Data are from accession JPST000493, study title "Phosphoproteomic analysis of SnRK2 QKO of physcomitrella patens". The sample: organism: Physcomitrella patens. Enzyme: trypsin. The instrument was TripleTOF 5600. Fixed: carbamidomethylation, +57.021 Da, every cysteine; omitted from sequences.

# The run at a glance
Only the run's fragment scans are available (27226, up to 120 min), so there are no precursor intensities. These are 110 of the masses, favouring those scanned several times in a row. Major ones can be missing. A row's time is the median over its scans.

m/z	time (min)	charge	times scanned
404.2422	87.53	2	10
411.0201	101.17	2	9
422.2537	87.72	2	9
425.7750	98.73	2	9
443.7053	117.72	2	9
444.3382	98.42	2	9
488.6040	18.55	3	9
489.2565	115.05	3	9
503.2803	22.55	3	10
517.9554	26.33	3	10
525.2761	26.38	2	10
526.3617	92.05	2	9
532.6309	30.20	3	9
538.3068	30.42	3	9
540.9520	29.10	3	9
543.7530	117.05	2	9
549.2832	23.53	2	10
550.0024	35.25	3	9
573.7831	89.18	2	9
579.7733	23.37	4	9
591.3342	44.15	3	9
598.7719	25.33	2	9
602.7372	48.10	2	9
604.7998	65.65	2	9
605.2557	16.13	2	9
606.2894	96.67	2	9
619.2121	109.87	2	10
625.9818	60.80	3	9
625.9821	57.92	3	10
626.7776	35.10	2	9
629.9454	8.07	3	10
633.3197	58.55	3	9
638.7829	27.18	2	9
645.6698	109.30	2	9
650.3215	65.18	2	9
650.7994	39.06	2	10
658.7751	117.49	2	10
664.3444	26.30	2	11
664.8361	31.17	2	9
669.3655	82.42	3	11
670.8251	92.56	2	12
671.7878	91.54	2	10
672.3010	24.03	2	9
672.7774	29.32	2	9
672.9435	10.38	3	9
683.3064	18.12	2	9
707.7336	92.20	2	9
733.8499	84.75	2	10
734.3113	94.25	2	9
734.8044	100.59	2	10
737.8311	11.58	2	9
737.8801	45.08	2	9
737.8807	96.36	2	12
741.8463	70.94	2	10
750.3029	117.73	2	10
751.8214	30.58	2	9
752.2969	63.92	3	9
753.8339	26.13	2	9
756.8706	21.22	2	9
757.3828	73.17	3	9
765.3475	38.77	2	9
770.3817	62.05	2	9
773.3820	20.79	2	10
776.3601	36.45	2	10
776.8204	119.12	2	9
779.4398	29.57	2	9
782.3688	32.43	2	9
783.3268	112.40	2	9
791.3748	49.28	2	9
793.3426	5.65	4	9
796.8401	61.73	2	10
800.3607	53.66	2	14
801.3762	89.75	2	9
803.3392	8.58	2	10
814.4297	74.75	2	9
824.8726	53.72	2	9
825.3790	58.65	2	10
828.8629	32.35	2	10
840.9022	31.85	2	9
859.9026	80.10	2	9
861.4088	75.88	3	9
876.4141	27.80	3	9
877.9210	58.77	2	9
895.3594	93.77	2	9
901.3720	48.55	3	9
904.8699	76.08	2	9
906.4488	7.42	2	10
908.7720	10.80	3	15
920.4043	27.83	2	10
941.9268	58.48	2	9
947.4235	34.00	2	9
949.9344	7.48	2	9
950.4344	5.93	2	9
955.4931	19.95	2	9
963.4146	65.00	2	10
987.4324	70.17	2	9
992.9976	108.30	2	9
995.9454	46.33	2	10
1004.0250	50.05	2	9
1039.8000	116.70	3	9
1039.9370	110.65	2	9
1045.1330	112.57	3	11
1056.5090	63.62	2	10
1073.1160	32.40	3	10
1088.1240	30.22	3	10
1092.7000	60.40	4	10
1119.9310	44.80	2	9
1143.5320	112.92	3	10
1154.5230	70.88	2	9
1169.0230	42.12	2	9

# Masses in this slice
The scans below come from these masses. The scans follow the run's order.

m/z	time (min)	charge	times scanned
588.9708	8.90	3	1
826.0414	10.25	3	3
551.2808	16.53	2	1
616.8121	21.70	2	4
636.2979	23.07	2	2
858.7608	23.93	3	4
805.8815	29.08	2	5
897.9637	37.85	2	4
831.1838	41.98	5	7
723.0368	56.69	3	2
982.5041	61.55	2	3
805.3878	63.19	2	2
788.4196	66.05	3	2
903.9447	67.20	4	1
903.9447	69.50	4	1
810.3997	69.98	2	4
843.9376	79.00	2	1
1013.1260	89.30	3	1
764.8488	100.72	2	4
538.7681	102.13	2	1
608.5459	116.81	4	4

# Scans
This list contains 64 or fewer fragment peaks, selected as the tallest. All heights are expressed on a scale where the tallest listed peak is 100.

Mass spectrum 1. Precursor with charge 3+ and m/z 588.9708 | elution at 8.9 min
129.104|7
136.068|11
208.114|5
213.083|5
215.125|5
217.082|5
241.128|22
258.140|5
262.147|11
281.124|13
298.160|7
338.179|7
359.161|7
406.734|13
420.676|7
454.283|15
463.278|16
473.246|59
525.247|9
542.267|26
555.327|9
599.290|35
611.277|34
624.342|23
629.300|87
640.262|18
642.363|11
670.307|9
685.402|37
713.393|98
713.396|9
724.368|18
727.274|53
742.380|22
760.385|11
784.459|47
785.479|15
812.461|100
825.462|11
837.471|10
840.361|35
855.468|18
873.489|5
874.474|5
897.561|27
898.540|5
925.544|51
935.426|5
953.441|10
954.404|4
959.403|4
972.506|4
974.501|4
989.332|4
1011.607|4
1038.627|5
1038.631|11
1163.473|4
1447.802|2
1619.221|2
ID: TRPVTSAVLLSS(ph)PNSR
Match probability: 98%
Peak assignments: 262.147 -> y(2), 473.246 -> y(4), 727.274 -> y(6), 840.361 -> y(7), 420.676 -> y(7)++, 953.441 -> y(8), 454.283 -> b(4), 555.327 -> b(5), 642.363 -> b(6), 713.393 -> b(7), 812.461 -> b(8), 406.734 -> b(8)++, 925.544 -> b(9), 463.278 -> b(9)++, 1038.631 -> b(10), 359.161 -> y(3)-NH3, 542.267 -> y(5)-H3PO4, 629.300 -> y(6)-H3PO4, 742.380 -> y(7)-H3PO4, 855.468 -> y(8)-H3PO4, 935.426 -> y(8)-H2O, 241.128 -> b(2)-NH3, 338.179 -> b(3)-NH3, 624.342 -> b(6)-H2O, 685.402 -> a(7)

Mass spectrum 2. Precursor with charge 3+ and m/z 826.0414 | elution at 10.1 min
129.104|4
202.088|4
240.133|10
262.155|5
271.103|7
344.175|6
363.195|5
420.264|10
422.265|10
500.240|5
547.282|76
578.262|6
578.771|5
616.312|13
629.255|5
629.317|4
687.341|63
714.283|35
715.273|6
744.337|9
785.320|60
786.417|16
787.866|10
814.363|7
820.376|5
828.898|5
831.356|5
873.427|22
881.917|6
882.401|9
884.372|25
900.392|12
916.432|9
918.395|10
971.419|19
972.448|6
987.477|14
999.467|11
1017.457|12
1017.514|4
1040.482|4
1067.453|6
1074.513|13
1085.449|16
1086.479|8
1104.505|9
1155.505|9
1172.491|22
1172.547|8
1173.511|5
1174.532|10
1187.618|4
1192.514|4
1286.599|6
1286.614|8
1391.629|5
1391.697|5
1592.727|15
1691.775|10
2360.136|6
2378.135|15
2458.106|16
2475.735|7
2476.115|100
ID: EKLEEDSSVSSLSNSVAS(ph)PSTSR
Match probability: 98%
Peak assignments: 262.155 -> y(2), 363.195 -> y(3), 547.282 -> y(5), 714.283 -> y(6), 785.320 -> y(7), 884.372 -> y(8), 971.419 -> y(9), 1085.449 -> y(10), 1172.491 -> y(11), 629.317 -> b(5), 744.337 -> b(6), 918.395 -> b(8), 1017.457 -> b(9), 1104.505 -> b(10), 1391.629 -> b(13), 1592.727 -> b(15), 1691.775 -> b(16), 881.917 -> b(17)++, 616.312 -> y(6)-H3PO4, 687.341 -> y(7)-H3PO4, 344.175 -> y(7)-H3PO4++, 786.417 -> y(8)-H3PO4, 873.427 -> y(9)-H3PO4, 987.477 -> y(10)-H3PO4, 1067.453 -> y(10)-H2O, 1074.513 -> y(11)-H3PO4, 1187.618 -> y(12)-H3PO4, 814.363 -> y(16)-H2O++, 240.133 -> b(2)-H2O, 900.392 -> b(8)-H2O, 999.467 -> b(9)-H2O, 500.240 -> b(9)-H2O++, 1086.479 -> b(10)-H2O, 1173.511 -> b(11)-H2O, 1174.532 -> b(11)-NH3, 1286.614 -> b(12)-H2O, 787.866 -> b(15)-H2O++, 916.432 -> b(18)-H3PO4++, 820.376 -> precursor-NH3+++, 2476.115 -> precursor

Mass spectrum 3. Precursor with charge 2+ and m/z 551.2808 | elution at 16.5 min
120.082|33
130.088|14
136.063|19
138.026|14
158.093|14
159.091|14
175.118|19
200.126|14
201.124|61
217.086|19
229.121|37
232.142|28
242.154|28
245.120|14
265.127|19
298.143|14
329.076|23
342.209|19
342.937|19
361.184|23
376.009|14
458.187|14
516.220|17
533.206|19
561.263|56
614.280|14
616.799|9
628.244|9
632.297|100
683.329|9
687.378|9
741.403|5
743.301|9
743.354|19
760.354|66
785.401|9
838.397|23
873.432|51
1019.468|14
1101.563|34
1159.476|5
ID: DILQAAEEGR
Match probability: 99%
Peak assignments: 175.118 -> y(1), 232.142 -> y(2), 361.184 -> y(3), 561.263 -> y(5), 632.297 -> y(6), 760.354 -> y(7), 873.432 -> y(8), 229.121 -> b(2), 158.093 -> y(1)-NH3, 614.280 -> y(6)-H2O, 201.124 -> a(2)

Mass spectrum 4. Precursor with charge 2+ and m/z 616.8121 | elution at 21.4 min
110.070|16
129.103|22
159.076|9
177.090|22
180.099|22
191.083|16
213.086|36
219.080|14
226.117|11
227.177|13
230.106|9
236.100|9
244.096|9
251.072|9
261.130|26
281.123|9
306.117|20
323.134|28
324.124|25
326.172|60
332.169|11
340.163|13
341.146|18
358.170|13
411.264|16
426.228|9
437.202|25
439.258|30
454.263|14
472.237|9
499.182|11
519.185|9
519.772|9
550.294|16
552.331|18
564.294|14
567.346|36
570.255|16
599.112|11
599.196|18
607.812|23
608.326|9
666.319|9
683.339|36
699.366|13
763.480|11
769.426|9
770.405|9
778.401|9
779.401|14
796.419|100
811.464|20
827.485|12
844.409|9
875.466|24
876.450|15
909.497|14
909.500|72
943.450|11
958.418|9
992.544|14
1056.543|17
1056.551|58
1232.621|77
ID: DNKPDLILM(ox)AS
Match probability: 99%
Peak assignments: 177.090 -> y(2), 324.124 -> y(3), 437.202 -> y(4), 550.294 -> y(5), 778.401 -> y(7), 875.466 -> y(8), 358.170 -> b(3), 570.255 -> b(5), 683.339 -> b(6), 796.419 -> b(7), 909.500 -> b(8), 1056.543 -> b(9), 564.294 -> b(10)++, 159.076 -> y(2)-H2O, 306.117 -> y(3)-H2O, 811.464 -> y(8)-CH4SO, 340.163 -> b(3)-H2O, 341.146 -> b(3)-NH3, 666.319 -> b(6)-NH3, 779.401 -> b(7)-NH3, 992.544 -> b(9)-CH4SO, 519.772 -> b(9)-H2O++, 607.812 -> precursor-H2O++, 1232.621 -> precursor, 326.172 -> int PDL, 439.258 -> int PDLI

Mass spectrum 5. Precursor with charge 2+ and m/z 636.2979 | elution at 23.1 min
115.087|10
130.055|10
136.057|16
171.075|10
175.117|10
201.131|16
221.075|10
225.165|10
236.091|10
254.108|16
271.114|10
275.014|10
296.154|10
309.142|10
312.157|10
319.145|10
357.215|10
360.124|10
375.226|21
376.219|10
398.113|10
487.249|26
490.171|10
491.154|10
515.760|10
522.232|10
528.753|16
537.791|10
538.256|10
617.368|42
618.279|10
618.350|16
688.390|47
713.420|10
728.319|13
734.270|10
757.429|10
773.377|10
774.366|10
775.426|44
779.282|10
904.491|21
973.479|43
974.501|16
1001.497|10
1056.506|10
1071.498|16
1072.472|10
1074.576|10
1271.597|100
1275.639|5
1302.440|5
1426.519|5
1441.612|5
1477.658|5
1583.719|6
ID: VTS(ph)ESALESLR
Match probability: 95%
Peak assignments: 175.117 -> y(1), 375.226 -> y(3), 617.368 -> y(5), 688.390 -> y(6), 775.426 -> y(7), 904.491 -> y(8), 487.249 -> y(4)-NH3, 757.429 -> y(7)-H2O, 973.479 -> y(9)-H3PO4

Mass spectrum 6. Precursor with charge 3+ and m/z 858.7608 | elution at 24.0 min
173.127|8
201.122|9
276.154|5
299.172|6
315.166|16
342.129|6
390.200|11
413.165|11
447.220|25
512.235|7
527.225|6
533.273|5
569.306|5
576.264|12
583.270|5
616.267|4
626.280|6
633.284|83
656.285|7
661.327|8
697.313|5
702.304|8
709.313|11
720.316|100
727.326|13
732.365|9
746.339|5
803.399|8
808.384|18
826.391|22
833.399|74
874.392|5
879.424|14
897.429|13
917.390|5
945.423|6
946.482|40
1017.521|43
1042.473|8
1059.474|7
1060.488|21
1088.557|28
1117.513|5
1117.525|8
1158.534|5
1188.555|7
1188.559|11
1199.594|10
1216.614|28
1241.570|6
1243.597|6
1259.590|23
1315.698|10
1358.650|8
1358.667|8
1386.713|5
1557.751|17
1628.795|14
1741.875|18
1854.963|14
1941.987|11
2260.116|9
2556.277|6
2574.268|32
ID: SINPDEAVAYGAAVQAAILSGEGNEK
Match probability: 90%
Peak assignments: 276.154 -> y(2), 390.200 -> y(3), 447.220 -> y(4), 576.264 -> y(5), 633.284 -> y(6), 720.316 -> y(7), 833.399 -> y(8), 946.482 -> y(9), 1017.521 -> y(10), 1088.557 -> y(11), 1216.614 -> y(12), 1315.698 -> y(13), 1386.713 -> y(14), 2260.116 -> y(23), 201.122 -> b(2), 315.166 -> b(3), 656.285 -> b(6), 727.326 -> b(7), 826.391 -> b(8), 897.429 -> b(9), 1060.488 -> b(10), 1117.513 -> b(11), 1188.555 -> b(12), 1259.590 -> b(13), 1358.667 -> b(14), 1557.751 -> b(16), 1628.795 -> b(17), 1741.875 -> b(18), 1854.963 -> b(19), 1941.987 -> b(20), 702.304 -> y(7)-H2O, 1199.594 -> y(12)-NH3, 709.313 -> b(7)-H2O, 808.384 -> b(8)-H2O, 879.424 -> b(9)-H2O, 1042.473 -> b(10)-H2O, 1241.570 -> b(13)-H2O, 173.127 -> a(2), 2574.268 -> precursor, 299.172 -> int AVQ, 342.129 -> int PDE, 413.165 -> int PDEA, 512.235 -> int PDEAV, 583.270 -> int PDEAVA

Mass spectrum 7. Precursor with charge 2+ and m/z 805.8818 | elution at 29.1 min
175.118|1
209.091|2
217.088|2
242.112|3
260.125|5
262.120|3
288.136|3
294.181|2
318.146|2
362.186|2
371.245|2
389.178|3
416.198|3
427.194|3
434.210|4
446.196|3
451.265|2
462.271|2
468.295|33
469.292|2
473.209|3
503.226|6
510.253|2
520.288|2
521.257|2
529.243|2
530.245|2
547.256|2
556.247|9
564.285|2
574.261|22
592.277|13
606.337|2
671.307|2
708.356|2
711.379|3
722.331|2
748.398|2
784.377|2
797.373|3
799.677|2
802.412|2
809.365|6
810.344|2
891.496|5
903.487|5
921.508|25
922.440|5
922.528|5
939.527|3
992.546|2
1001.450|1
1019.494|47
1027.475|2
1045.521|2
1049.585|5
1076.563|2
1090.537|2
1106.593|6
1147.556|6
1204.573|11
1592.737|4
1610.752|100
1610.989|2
ID: TGTFGGAPLSSS(ph)PPVR
Match probability: 85%
Lower-ranked matches: TGTFGGAPLSS(ph)SPPVR, probability 15%
Positional isomers that this scan does not fully resolve.
Peak assignments under the best match: 175.118 -> y(1), 371.245 -> y(3), 468.295 -> y(4), 722.331 -> y(6), 809.365 -> y(7), 922.440 -> y(8), 1019.494 -> y(9), 510.253 -> y(9)++, 1090.537 -> y(10), 1147.556 -> y(11), 1204.573 -> y(12), 260.125 -> b(3), 592.277 -> b(7), 802.412 -> b(9), 451.265 -> y(4)-NH3, 711.379 -> y(7)-H3PO4, 921.508 -> y(9)-H3PO4, 992.546 -> y(10)-H3PO4, 1049.585 -> y(11)-H3PO4, 1106.593 -> y(12)-H3PO4, 242.112 -> b(3)-H2O, 389.178 -> b(4)-H2O, 446.196 -> b(5)-H2O, 503.226 -> b(6)-H2O, 574.261 -> b(7)-H2O, 671.307 -> b(8)-H2O, 797.373 -> precursor-NH3++, 262.120 -> int FGG, 294.181 -> int PPV

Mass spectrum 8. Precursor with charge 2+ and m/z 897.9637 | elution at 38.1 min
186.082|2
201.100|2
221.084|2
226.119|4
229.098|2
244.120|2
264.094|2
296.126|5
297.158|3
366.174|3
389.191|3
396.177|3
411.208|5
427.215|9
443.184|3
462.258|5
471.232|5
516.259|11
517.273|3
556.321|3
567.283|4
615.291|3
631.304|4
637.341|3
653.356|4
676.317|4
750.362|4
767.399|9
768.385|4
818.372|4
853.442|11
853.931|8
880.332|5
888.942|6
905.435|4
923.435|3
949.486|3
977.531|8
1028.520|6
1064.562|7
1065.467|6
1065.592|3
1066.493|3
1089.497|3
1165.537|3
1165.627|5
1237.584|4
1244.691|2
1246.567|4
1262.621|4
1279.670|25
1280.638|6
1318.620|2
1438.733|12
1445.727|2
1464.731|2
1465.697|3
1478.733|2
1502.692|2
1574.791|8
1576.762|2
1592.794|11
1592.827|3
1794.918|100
ID: DIKPQANPLSTNPSEIA
Match probability: 99%
Peak assignments: 516.259 -> y(5), 818.372 -> y(8), 1028.520 -> y(10), 1438.733 -> y(14), 653.356 -> b(6), 767.399 -> b(7), 977.531 -> b(9), 1064.562 -> b(10), 1165.627 -> b(11), 1279.670 -> b(12), 1592.794 -> b(15), 853.442 -> b(16)++, 750.362 -> b(7)-NH3, 1262.621 -> b(12)-NH3, 1445.727 -> b(14)-H2O, 1574.791 -> b(15)-H2O, 888.942 -> precursor-H2O++, 1794.918 -> precursor, 427.215 -> int PSEI

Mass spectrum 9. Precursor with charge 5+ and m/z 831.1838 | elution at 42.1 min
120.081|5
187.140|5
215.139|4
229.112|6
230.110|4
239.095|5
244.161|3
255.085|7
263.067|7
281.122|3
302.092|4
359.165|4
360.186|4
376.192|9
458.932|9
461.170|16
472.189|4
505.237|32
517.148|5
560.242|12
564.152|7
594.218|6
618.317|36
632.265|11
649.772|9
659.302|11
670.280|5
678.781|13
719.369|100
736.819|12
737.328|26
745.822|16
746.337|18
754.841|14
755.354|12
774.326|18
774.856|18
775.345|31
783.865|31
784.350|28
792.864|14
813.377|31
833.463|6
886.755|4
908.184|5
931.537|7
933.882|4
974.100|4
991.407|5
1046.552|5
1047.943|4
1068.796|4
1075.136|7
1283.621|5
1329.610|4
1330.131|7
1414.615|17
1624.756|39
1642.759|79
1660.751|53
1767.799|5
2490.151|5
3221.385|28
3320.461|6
ID: DTTQIHTHM(ox)CYSNFNDIIHSIIDM(ox)DADVITIENSR
Match probability: 90%
Peak assignments: 376.192 -> y(3), 505.237 -> y(4), 618.317 -> y(5), 719.369 -> y(6), 360.186 -> y(6)++, 931.537 -> y(8), 1046.552 -> y(9), 933.882 -> b(15)++, 991.407 -> b(16)++, 1047.943 -> b(17)++, 1329.610 -> b(22)++, 886.755 -> b(22)+++, 974.100 -> b(24)+++, 3221.385 -> b(27), 3320.461 -> b(28), 1660.751 -> b(28)++, 1767.799 -> b(30)++, 359.165 -> y(3)-NH3, 120.081 -> imm(F)

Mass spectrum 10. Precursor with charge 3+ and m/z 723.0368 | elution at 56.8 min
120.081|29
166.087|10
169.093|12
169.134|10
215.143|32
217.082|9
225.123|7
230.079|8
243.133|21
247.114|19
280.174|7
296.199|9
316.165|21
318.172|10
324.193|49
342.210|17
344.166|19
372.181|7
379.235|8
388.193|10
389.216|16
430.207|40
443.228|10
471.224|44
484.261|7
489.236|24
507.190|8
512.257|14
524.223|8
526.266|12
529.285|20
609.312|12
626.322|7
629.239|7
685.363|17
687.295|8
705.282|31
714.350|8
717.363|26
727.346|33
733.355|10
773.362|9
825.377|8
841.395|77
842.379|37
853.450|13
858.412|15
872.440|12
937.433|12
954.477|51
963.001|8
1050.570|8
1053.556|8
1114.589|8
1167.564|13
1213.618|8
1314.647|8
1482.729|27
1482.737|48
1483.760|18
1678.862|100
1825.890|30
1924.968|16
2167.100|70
ID: EIVM(ox)PVPAFNVINGGSHAGNK
Match probability: 99%
Peak assignments: 318.172 -> y(3), 389.216 -> y(4), 526.266 -> y(5), 727.346 -> y(8), 841.395 -> y(9), 954.477 -> y(10), 1053.556 -> y(11), 1167.564 -> y(12), 1314.647 -> y(13), 1482.737 -> y(15), 1678.862 -> y(17), 1825.890 -> y(18), 1924.968 -> y(19), 963.001 -> y(19)++, 243.133 -> b(2), 489.236 -> b(4), 685.363 -> b(6), 853.450 -> b(8), 1213.618 -> b(11), 372.181 -> y(4)-NH3, 937.433 -> y(10)-NH3, 733.355 -> y(15)-NH3++, 225.123 -> b(2)-H2O, 324.193 -> b(3)-H2O, 471.224 -> b(4)-H2O, 215.143 -> a(2), 717.363 -> precursor-NH3+++, 2167.100 -> precursor, 316.165 -> int PAF, 344.166 -> int VM(ox)P, 430.207 -> int PAFN, 443.228 -> int VM(ox)PV, 120.081 -> imm(F)

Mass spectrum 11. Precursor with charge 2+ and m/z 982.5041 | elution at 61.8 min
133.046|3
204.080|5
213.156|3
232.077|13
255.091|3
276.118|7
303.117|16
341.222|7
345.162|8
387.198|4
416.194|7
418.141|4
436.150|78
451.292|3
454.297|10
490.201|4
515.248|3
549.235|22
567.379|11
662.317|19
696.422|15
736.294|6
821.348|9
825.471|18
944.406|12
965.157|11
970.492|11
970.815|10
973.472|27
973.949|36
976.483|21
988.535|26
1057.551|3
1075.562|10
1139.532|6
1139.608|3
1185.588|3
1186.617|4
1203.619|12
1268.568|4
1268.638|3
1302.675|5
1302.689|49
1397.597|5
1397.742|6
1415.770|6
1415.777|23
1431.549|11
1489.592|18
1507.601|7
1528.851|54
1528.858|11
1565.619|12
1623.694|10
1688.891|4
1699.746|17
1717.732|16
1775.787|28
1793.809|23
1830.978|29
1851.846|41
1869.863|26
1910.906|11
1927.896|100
ID: LVQLLEEYSQVLICAAD
Match probability: 99%
Peak assignments: 276.118 -> y(3), 436.150 -> y(4), 549.235 -> y(5), 662.317 -> y(6), 976.483 -> y(9), 1139.532 -> y(10), 1268.568 -> y(11), 213.156 -> b(2), 341.222 -> b(3), 454.297 -> b(4), 567.379 -> b(5), 696.422 -> b(6), 825.471 -> b(7), 988.535 -> b(8), 1075.562 -> b(9), 1203.619 -> b(10), 1302.689 -> b(11), 1415.777 -> b(12), 1528.858 -> b(13), 1688.891 -> b(14), 1830.978 -> b(16), 418.141 -> y(4)-H2O, 1057.551 -> b(9)-H2O, 1186.617 -> b(10)-NH3, 1397.742 -> b(12)-H2O, 204.080 -> int CA-CO, 232.077 -> int CA, 416.194 -> int ICAA

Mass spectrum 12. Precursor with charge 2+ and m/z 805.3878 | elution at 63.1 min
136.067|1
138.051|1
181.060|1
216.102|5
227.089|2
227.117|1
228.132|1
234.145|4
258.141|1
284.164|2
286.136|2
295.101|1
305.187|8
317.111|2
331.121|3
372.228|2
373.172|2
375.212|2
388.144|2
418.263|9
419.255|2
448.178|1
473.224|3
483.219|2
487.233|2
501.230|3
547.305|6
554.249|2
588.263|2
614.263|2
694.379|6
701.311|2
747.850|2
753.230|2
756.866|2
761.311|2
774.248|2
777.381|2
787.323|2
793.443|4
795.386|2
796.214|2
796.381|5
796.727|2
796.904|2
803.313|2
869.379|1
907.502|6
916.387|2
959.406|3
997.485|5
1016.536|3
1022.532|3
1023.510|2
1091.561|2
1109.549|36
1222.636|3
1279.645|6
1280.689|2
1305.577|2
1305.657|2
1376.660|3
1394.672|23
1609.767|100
ID: SQDGLSDNVFEIASK
Match probability: 99%
Peak assignments: 234.145 -> y(2), 305.187 -> y(3), 418.263 -> y(4), 547.305 -> y(5), 694.379 -> y(6), 793.443 -> y(7), 907.502 -> y(8), 1022.532 -> y(9), 1109.549 -> y(10), 1222.636 -> y(11), 1279.645 -> y(12), 1394.672 -> y(13), 216.102 -> b(2), 331.121 -> b(3), 388.144 -> b(4), 501.230 -> b(5), 588.263 -> b(6), 916.387 -> b(9), 1305.577 -> b(12), 1376.660 -> b(13), 483.219 -> b(5)-H2O, 796.381 -> precursor-H2O++, 1609.767 -> precursor, 317.111 -> int SDN, 373.172 -> int DGLS

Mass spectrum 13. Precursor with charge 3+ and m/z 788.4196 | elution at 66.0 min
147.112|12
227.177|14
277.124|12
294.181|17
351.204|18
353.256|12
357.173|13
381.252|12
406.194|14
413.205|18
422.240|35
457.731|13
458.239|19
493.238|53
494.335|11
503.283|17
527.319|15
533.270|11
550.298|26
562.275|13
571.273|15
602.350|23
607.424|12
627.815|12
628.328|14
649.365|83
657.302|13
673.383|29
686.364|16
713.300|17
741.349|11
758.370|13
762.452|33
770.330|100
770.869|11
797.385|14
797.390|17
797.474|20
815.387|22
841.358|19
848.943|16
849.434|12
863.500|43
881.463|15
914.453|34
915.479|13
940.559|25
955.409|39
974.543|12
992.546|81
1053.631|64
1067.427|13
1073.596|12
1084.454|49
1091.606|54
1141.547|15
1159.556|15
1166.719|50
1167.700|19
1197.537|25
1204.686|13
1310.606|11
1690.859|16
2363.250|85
ID: LLFEVAPLGLLIENAGGYSSDGK
Match probability: 99%
Peak assignments: 147.112 -> y(1), 406.194 -> y(4), 713.300 -> y(7), 770.330 -> y(8), 841.358 -> y(9), 955.409 -> y(10), 1084.454 -> y(11), 1197.537 -> y(12), 1310.606 -> y(13), 1690.859 -> y(17), 881.463 -> y(18)++, 227.177 -> b(2), 503.283 -> b(4), 602.350 -> b(5), 673.383 -> b(6), 940.559 -> b(9), 1053.631 -> b(10), 1166.719 -> b(11), 1067.427 -> y(11)-NH3, 2363.250 -> precursor, 357.173 -> int IEN, 494.335 -> int PLGLL
Probable second peptide in the scan: QTDIQATGVASSLVETIVQAGFK (3+, m/z 788.42): 294.181 -> y(2), 351.204 -> y(3), 422.240 -> y(4), 550.298 -> y(5), 649.365 -> y(6), 758.370 -> b(7), 762.452 -> y(7), 815.387 -> b(8), 863.500 -> y(8), 914.453 -> b(9), 1091.606 -> y(10), 1159.556 -> b(12), 1204.686 -> y(11)

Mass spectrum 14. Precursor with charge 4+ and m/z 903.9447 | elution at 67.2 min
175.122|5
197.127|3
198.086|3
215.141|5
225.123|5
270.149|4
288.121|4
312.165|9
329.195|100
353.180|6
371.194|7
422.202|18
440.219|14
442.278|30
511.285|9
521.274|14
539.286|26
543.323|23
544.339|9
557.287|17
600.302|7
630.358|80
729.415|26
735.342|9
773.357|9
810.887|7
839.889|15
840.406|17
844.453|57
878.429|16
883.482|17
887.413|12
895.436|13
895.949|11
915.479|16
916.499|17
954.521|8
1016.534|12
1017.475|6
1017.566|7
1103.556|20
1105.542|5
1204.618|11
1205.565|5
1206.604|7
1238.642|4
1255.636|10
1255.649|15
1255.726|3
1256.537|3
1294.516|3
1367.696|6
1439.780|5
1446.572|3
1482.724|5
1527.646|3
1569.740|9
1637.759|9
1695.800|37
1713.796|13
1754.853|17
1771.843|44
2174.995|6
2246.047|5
ID: ELQSVVNLATEALAGTGM(ox)ELSDYTSTADVSTLPGR
Match probability: 99%
Peak assignments: 175.122 -> y(1), 329.195 -> y(3), 442.278 -> y(4), 543.323 -> y(5), 630.358 -> y(6), 729.415 -> y(7), 844.453 -> y(8), 915.479 -> y(9), 1016.534 -> y(10), 1103.556 -> y(11), 1204.618 -> y(12), 1367.696 -> y(13), 1482.724 -> y(14), 1569.740 -> y(15), 371.194 -> b(3), 557.287 -> b(5), 883.482 -> b(8), 954.521 -> b(9), 1255.649 -> b(12), 1439.780 -> b(14), 2246.047 -> b(22), 312.165 -> y(3)-NH3, 225.123 -> b(2)-H2O, 353.180 -> b(3)-H2O, 440.219 -> b(4)-H2O, 539.286 -> b(5)-H2O, 1238.642 -> b(12)-NH3, 215.141 -> a(2), 288.121 -> int TAD

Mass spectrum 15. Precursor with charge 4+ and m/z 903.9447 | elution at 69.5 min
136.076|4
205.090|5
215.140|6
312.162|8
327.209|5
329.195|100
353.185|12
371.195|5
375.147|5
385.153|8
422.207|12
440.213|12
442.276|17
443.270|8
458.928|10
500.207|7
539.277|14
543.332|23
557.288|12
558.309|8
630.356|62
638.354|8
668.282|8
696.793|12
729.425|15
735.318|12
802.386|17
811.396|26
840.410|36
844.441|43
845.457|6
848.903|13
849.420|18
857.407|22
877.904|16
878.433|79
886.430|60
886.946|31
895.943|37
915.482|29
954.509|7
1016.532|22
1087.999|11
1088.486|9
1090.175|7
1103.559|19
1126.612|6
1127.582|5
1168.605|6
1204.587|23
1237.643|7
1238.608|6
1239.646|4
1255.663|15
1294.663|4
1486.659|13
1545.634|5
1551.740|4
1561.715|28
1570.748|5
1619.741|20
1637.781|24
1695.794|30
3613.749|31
Same precursor as scan 14, but 2 min later. Shared peaks include that scan's y(4), y(5), y(6), y(7), y(8), y(9), y(10) and y(11).
ID: ELQSVVNLATEALAGTGM(ox)ELSDYTSTADVSTLPGR
Match probability: 90%
Peak assignments: 329.195 -> y(3), 442.276 -> y(4), 543.332 -> y(5), 630.356 -> y(6), 729.425 -> y(7), 844.441 -> y(8), 915.482 -> y(9), 1016.532 -> y(10), 1103.559 -> y(11), 811.396 -> y(32)++++, 371.195 -> b(3), 557.288 -> b(5), 954.509 -> b(9), 1255.663 -> b(12), 312.162 -> y(3)-NH3, 1551.740 -> y(15)-H2O, 353.185 -> b(3)-H2O, 440.213 -> b(4)-H2O, 539.277 -> b(5)-H2O, 638.354 -> b(6)-H2O, 1237.643 -> b(12)-H2O, 1238.608 -> b(12)-NH3, 215.140 -> a(2), 375.147 -> int STAD, 136.076 -> imm(Y)

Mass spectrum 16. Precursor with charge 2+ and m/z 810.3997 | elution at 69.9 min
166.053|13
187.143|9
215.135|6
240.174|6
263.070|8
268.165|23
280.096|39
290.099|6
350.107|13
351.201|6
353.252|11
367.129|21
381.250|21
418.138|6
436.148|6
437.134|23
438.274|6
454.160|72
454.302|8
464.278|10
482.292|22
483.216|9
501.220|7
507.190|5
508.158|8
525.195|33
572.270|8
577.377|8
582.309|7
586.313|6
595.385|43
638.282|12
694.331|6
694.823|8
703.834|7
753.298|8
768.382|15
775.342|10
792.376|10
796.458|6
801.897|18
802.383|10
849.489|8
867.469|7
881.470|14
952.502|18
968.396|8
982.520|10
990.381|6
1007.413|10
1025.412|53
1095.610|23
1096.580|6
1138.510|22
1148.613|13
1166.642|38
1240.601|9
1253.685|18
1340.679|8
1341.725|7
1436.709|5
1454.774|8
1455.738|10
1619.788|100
ID: TLPGLIGGSADLASSNM(ox)
Match probability: 99%
Peak assignments: 166.053 -> y(1), 280.096 -> y(2), 367.129 -> y(3), 454.160 -> y(4), 525.195 -> y(5), 638.282 -> y(6), 753.298 -> y(7), 968.396 -> y(10), 1025.412 -> y(11), 1138.510 -> y(12), 215.135 -> b(2), 482.292 -> b(5), 595.385 -> b(6), 796.458 -> b(9), 982.520 -> b(11), 1095.610 -> b(12), 1166.642 -> b(13), 1253.685 -> b(14), 1340.679 -> b(15), 1454.774 -> b(16), 263.070 -> y(2)-NH3, 350.107 -> y(3)-NH3, 436.148 -> y(4)-H2O, 437.134 -> y(4)-NH3, 507.190 -> y(5)-H2O, 1007.413 -> y(11)-H2O, 351.201 -> b(4)-H2O, 464.278 -> b(5)-H2O, 577.377 -> b(6)-H2O, 849.489 -> b(10)-H2O, 1148.613 -> b(13)-H2O, 187.143 -> a(2), 454.302 -> a(5), 801.897 -> precursor-NH3++, 1619.788 -> precursor, 268.165 -> int LPG, 381.250 -> int LPGL, 438.274 -> int PGLIG

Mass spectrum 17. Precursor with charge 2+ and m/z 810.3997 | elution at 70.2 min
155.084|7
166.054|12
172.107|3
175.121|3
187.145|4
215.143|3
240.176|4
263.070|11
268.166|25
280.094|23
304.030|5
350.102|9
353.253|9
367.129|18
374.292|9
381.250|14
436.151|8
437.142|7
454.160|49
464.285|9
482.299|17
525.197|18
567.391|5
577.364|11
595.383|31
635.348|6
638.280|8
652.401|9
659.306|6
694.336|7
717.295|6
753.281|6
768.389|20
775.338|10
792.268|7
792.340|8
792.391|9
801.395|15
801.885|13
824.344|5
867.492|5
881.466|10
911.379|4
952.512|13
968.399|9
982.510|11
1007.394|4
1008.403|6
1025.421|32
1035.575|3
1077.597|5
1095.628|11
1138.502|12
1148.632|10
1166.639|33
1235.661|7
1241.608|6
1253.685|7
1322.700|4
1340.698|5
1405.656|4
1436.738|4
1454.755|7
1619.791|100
The same precursor as scan 16 and at about the same time. Recurring here: that scan's y(2), y(3), y(4), y(5), y(6), y(10), y(11) and y(12).
ID: TLPGLIGGSADLASSNM(ox)
Match probability: 99%
Peak assignments: 166.054 -> y(1), 280.094 -> y(2), 367.129 -> y(3), 454.160 -> y(4), 525.197 -> y(5), 638.280 -> y(6), 824.344 -> y(8), 911.379 -> y(9), 968.399 -> y(10), 1025.421 -> y(11), 1138.502 -> y(12), 1405.656 -> y(15), 215.143 -> b(2), 482.299 -> b(5), 595.383 -> b(6), 652.401 -> b(7), 867.492 -> b(10), 982.510 -> b(11), 1166.639 -> b(13), 1253.685 -> b(14), 1340.698 -> b(15), 1454.755 -> b(16), 263.070 -> y(2)-NH3, 350.102 -> y(3)-NH3, 436.151 -> y(4)-H2O, 1007.394 -> y(11)-H2O, 1008.403 -> y(11)-NH3, 464.285 -> b(5)-H2O, 577.364 -> b(6)-H2O, 1077.597 -> b(12)-H2O, 1148.632 -> b(13)-H2O, 1235.661 -> b(14)-H2O, 1322.700 -> b(15)-H2O, 1436.738 -> b(16)-H2O, 187.145 -> a(2), 801.395 -> precursor-H2O++, 801.885 -> precursor-NH3++, 1619.791 -> precursor, 268.166 -> int LPG, 381.250 -> int LPGL

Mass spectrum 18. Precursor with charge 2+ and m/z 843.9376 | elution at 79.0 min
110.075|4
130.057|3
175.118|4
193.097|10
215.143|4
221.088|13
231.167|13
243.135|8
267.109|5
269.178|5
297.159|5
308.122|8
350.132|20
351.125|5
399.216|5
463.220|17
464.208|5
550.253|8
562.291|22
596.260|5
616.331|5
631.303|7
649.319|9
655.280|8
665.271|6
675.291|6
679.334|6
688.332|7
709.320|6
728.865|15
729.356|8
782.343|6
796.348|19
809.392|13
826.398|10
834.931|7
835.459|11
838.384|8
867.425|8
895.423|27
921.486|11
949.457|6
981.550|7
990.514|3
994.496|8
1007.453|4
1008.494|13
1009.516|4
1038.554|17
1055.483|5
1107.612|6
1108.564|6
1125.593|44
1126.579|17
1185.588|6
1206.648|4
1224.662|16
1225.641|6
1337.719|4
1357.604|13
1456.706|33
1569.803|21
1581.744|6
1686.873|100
ID: GYELVSGGTENHLVLV
Match probability: 99%
Peak assignments: 231.167 -> y(2), 981.550 -> y(9), 1038.554 -> y(10), 1125.593 -> y(11), 1224.662 -> y(12), 1337.719 -> y(13), 221.088 -> b(2), 350.132 -> b(3), 463.220 -> b(4), 562.291 -> b(5), 649.319 -> b(6), 679.334 -> b(13)++, 1456.706 -> b(14), 728.865 -> b(14)++, 1569.803 -> b(15), 1108.564 -> y(11)-NH3, 1206.648 -> y(12)-H2O, 631.303 -> b(6)-H2O, 688.332 -> b(7)-H2O, 193.097 -> a(2), 834.931 -> precursor-H2O++, 1686.873 -> precursor, 243.135 -> int EL

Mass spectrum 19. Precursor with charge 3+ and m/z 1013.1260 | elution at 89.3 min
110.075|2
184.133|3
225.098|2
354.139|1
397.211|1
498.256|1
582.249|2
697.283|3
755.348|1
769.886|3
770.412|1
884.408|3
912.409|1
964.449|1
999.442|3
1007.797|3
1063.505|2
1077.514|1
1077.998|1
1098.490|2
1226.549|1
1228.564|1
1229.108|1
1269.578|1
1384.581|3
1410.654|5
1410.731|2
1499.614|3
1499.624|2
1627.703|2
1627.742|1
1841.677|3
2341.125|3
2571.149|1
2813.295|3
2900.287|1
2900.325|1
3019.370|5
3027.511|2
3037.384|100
ID: HSEIDDSKVEEDDKPSKVDEEQTYSK
Match probability: 99%
Peak assignments: 397.211 -> y(3), 498.256 -> y(4), 755.348 -> y(6), 884.408 -> y(7), 999.442 -> y(8), 1098.490 -> y(9), 1410.654 -> y(12), 769.886 -> y(13)++, 1063.505 -> y(18)++, 2341.125 -> y(20), 1228.564 -> y(21)++, 2571.149 -> y(22), 2813.295 -> y(24), 2900.325 -> y(25), 225.098 -> b(2), 354.139 -> b(3), 582.249 -> b(5), 697.283 -> b(6), 912.409 -> b(8), 1269.578 -> b(11), 1384.581 -> b(12), 1499.614 -> b(13), 1627.703 -> b(14), 1077.514 -> b(19)++, 3037.384 -> precursor

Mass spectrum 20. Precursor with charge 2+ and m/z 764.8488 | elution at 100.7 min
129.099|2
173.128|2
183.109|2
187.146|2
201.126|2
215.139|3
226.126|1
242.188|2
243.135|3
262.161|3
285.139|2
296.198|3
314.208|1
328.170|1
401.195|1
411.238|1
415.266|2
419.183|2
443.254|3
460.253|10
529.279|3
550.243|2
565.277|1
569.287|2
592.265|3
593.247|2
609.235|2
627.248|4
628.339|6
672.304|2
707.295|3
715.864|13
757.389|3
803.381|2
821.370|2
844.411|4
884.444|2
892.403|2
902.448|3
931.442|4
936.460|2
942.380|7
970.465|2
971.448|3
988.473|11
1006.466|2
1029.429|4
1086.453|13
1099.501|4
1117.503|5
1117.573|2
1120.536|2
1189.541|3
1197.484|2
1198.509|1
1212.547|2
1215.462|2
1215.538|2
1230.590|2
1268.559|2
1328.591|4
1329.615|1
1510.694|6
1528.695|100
ID: VTLEGSSEVS(ph)PTSR
Match probability: 98%
Peak assignments: 460.253 -> y(4), 627.248 -> y(5), 942.380 -> y(8), 1029.429 -> y(9), 1086.453 -> y(10), 1328.591 -> y(12), 201.126 -> b(2), 314.208 -> b(3), 443.254 -> b(4), 803.381 -> b(8), 902.448 -> b(9), 529.279 -> y(5)-H3PO4, 609.235 -> y(5)-H2O, 628.339 -> y(6)-H3PO4, 757.389 -> y(7)-H3PO4, 419.183 -> y(7)-H2O++, 844.411 -> y(8)-H3PO4, 931.442 -> y(9)-H3PO4, 988.473 -> y(10)-H3PO4, 1117.503 -> y(11)-H3PO4, 1197.484 -> y(11)-H2O, 1230.590 -> y(12)-H3PO4, 296.198 -> b(3)-H2O, 569.287 -> b(6)-H2O, 884.444 -> b(9)-H2O, 173.128 -> a(2), 715.864 -> precursor-H3PO4++, 1528.695 -> precursor, 187.146 -> int TL-CO, 215.139 -> int TL, 243.135 -> int LE

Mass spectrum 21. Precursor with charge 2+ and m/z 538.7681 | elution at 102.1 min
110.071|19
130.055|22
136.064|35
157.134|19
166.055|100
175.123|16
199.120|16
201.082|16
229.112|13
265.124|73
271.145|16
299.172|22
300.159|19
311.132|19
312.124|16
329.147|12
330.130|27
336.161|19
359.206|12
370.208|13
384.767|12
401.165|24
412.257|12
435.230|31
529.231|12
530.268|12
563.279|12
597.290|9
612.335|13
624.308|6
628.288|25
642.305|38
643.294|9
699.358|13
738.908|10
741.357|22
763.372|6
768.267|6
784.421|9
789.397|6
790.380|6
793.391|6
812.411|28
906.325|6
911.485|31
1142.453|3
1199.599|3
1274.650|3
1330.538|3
ID: IAEEAGAVAVM(ox)
Match probability: 99%
Peak assignments: 166.055 -> y(1), 265.124 -> y(2), 336.161 -> y(3), 435.230 -> y(4), 763.372 -> y(8), 642.305 -> b(7), 812.411 -> b(9), 911.485 -> b(10), 624.308 -> b(7)-H2O, 157.134 -> a(2), 784.421 -> a(9), 299.172 -> int AGAV, 329.147 -> int EAGA, 330.130 -> int AEE

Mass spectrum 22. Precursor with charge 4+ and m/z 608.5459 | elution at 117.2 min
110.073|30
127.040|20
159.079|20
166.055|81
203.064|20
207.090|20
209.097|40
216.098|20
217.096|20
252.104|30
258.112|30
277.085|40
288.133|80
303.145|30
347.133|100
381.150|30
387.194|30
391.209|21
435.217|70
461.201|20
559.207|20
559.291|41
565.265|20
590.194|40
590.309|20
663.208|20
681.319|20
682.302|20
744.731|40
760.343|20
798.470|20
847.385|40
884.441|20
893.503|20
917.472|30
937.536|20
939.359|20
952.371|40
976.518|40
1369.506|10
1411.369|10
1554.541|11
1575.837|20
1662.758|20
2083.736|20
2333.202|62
ID: unidentified

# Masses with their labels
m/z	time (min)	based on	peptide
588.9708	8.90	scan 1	TRPVTSAVLLSS(ph)PNSR
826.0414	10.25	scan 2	EKLEEDSSVSSLSNSVAS(ph)PSTSR
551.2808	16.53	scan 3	DILQAAEEGR
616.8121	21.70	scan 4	DNKPDLILM(ox)AS
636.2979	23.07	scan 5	VTS(ph)ESALESLR
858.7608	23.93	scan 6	SINPDEAVAYGAAVQAAILSGEGNEK
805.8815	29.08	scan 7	TGTFGGAPLSSS(ph)PPVR (site uncertain)
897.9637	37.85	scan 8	DIKPQANPLSTNPSEIA
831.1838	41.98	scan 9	DTTQIHTHM(ox)CYSNFNDIIHSIIDM(ox)DADVITIENSR
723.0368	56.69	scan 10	EIVM(ox)PVPAFNVINGGSHAGNK
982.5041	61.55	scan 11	LVQLLEEYSQVLICAAD
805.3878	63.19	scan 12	SQDGLSDNVFEIASK
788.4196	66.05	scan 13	LLFEVAPLGLLIENAGGYSSDGK
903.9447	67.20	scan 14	ELQSVVNLATEALAGTGM(ox)ELSDYTSTADVSTLPGR
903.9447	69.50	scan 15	ELQSVVNLATEALAGTGM(ox)ELSDYTSTADVSTLPGR
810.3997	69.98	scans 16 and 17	TLPGLIGGSADLASSNM(ox)
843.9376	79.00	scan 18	GYELVSGGTENHLVLV
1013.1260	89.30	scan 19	HSEIDDSKVEEDDKPSKVDEEQTYSK
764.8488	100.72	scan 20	VTLEGSSEVS(ph)PTSR
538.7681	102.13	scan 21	IAEEAGAVAVM(ox)
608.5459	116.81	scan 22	unassigned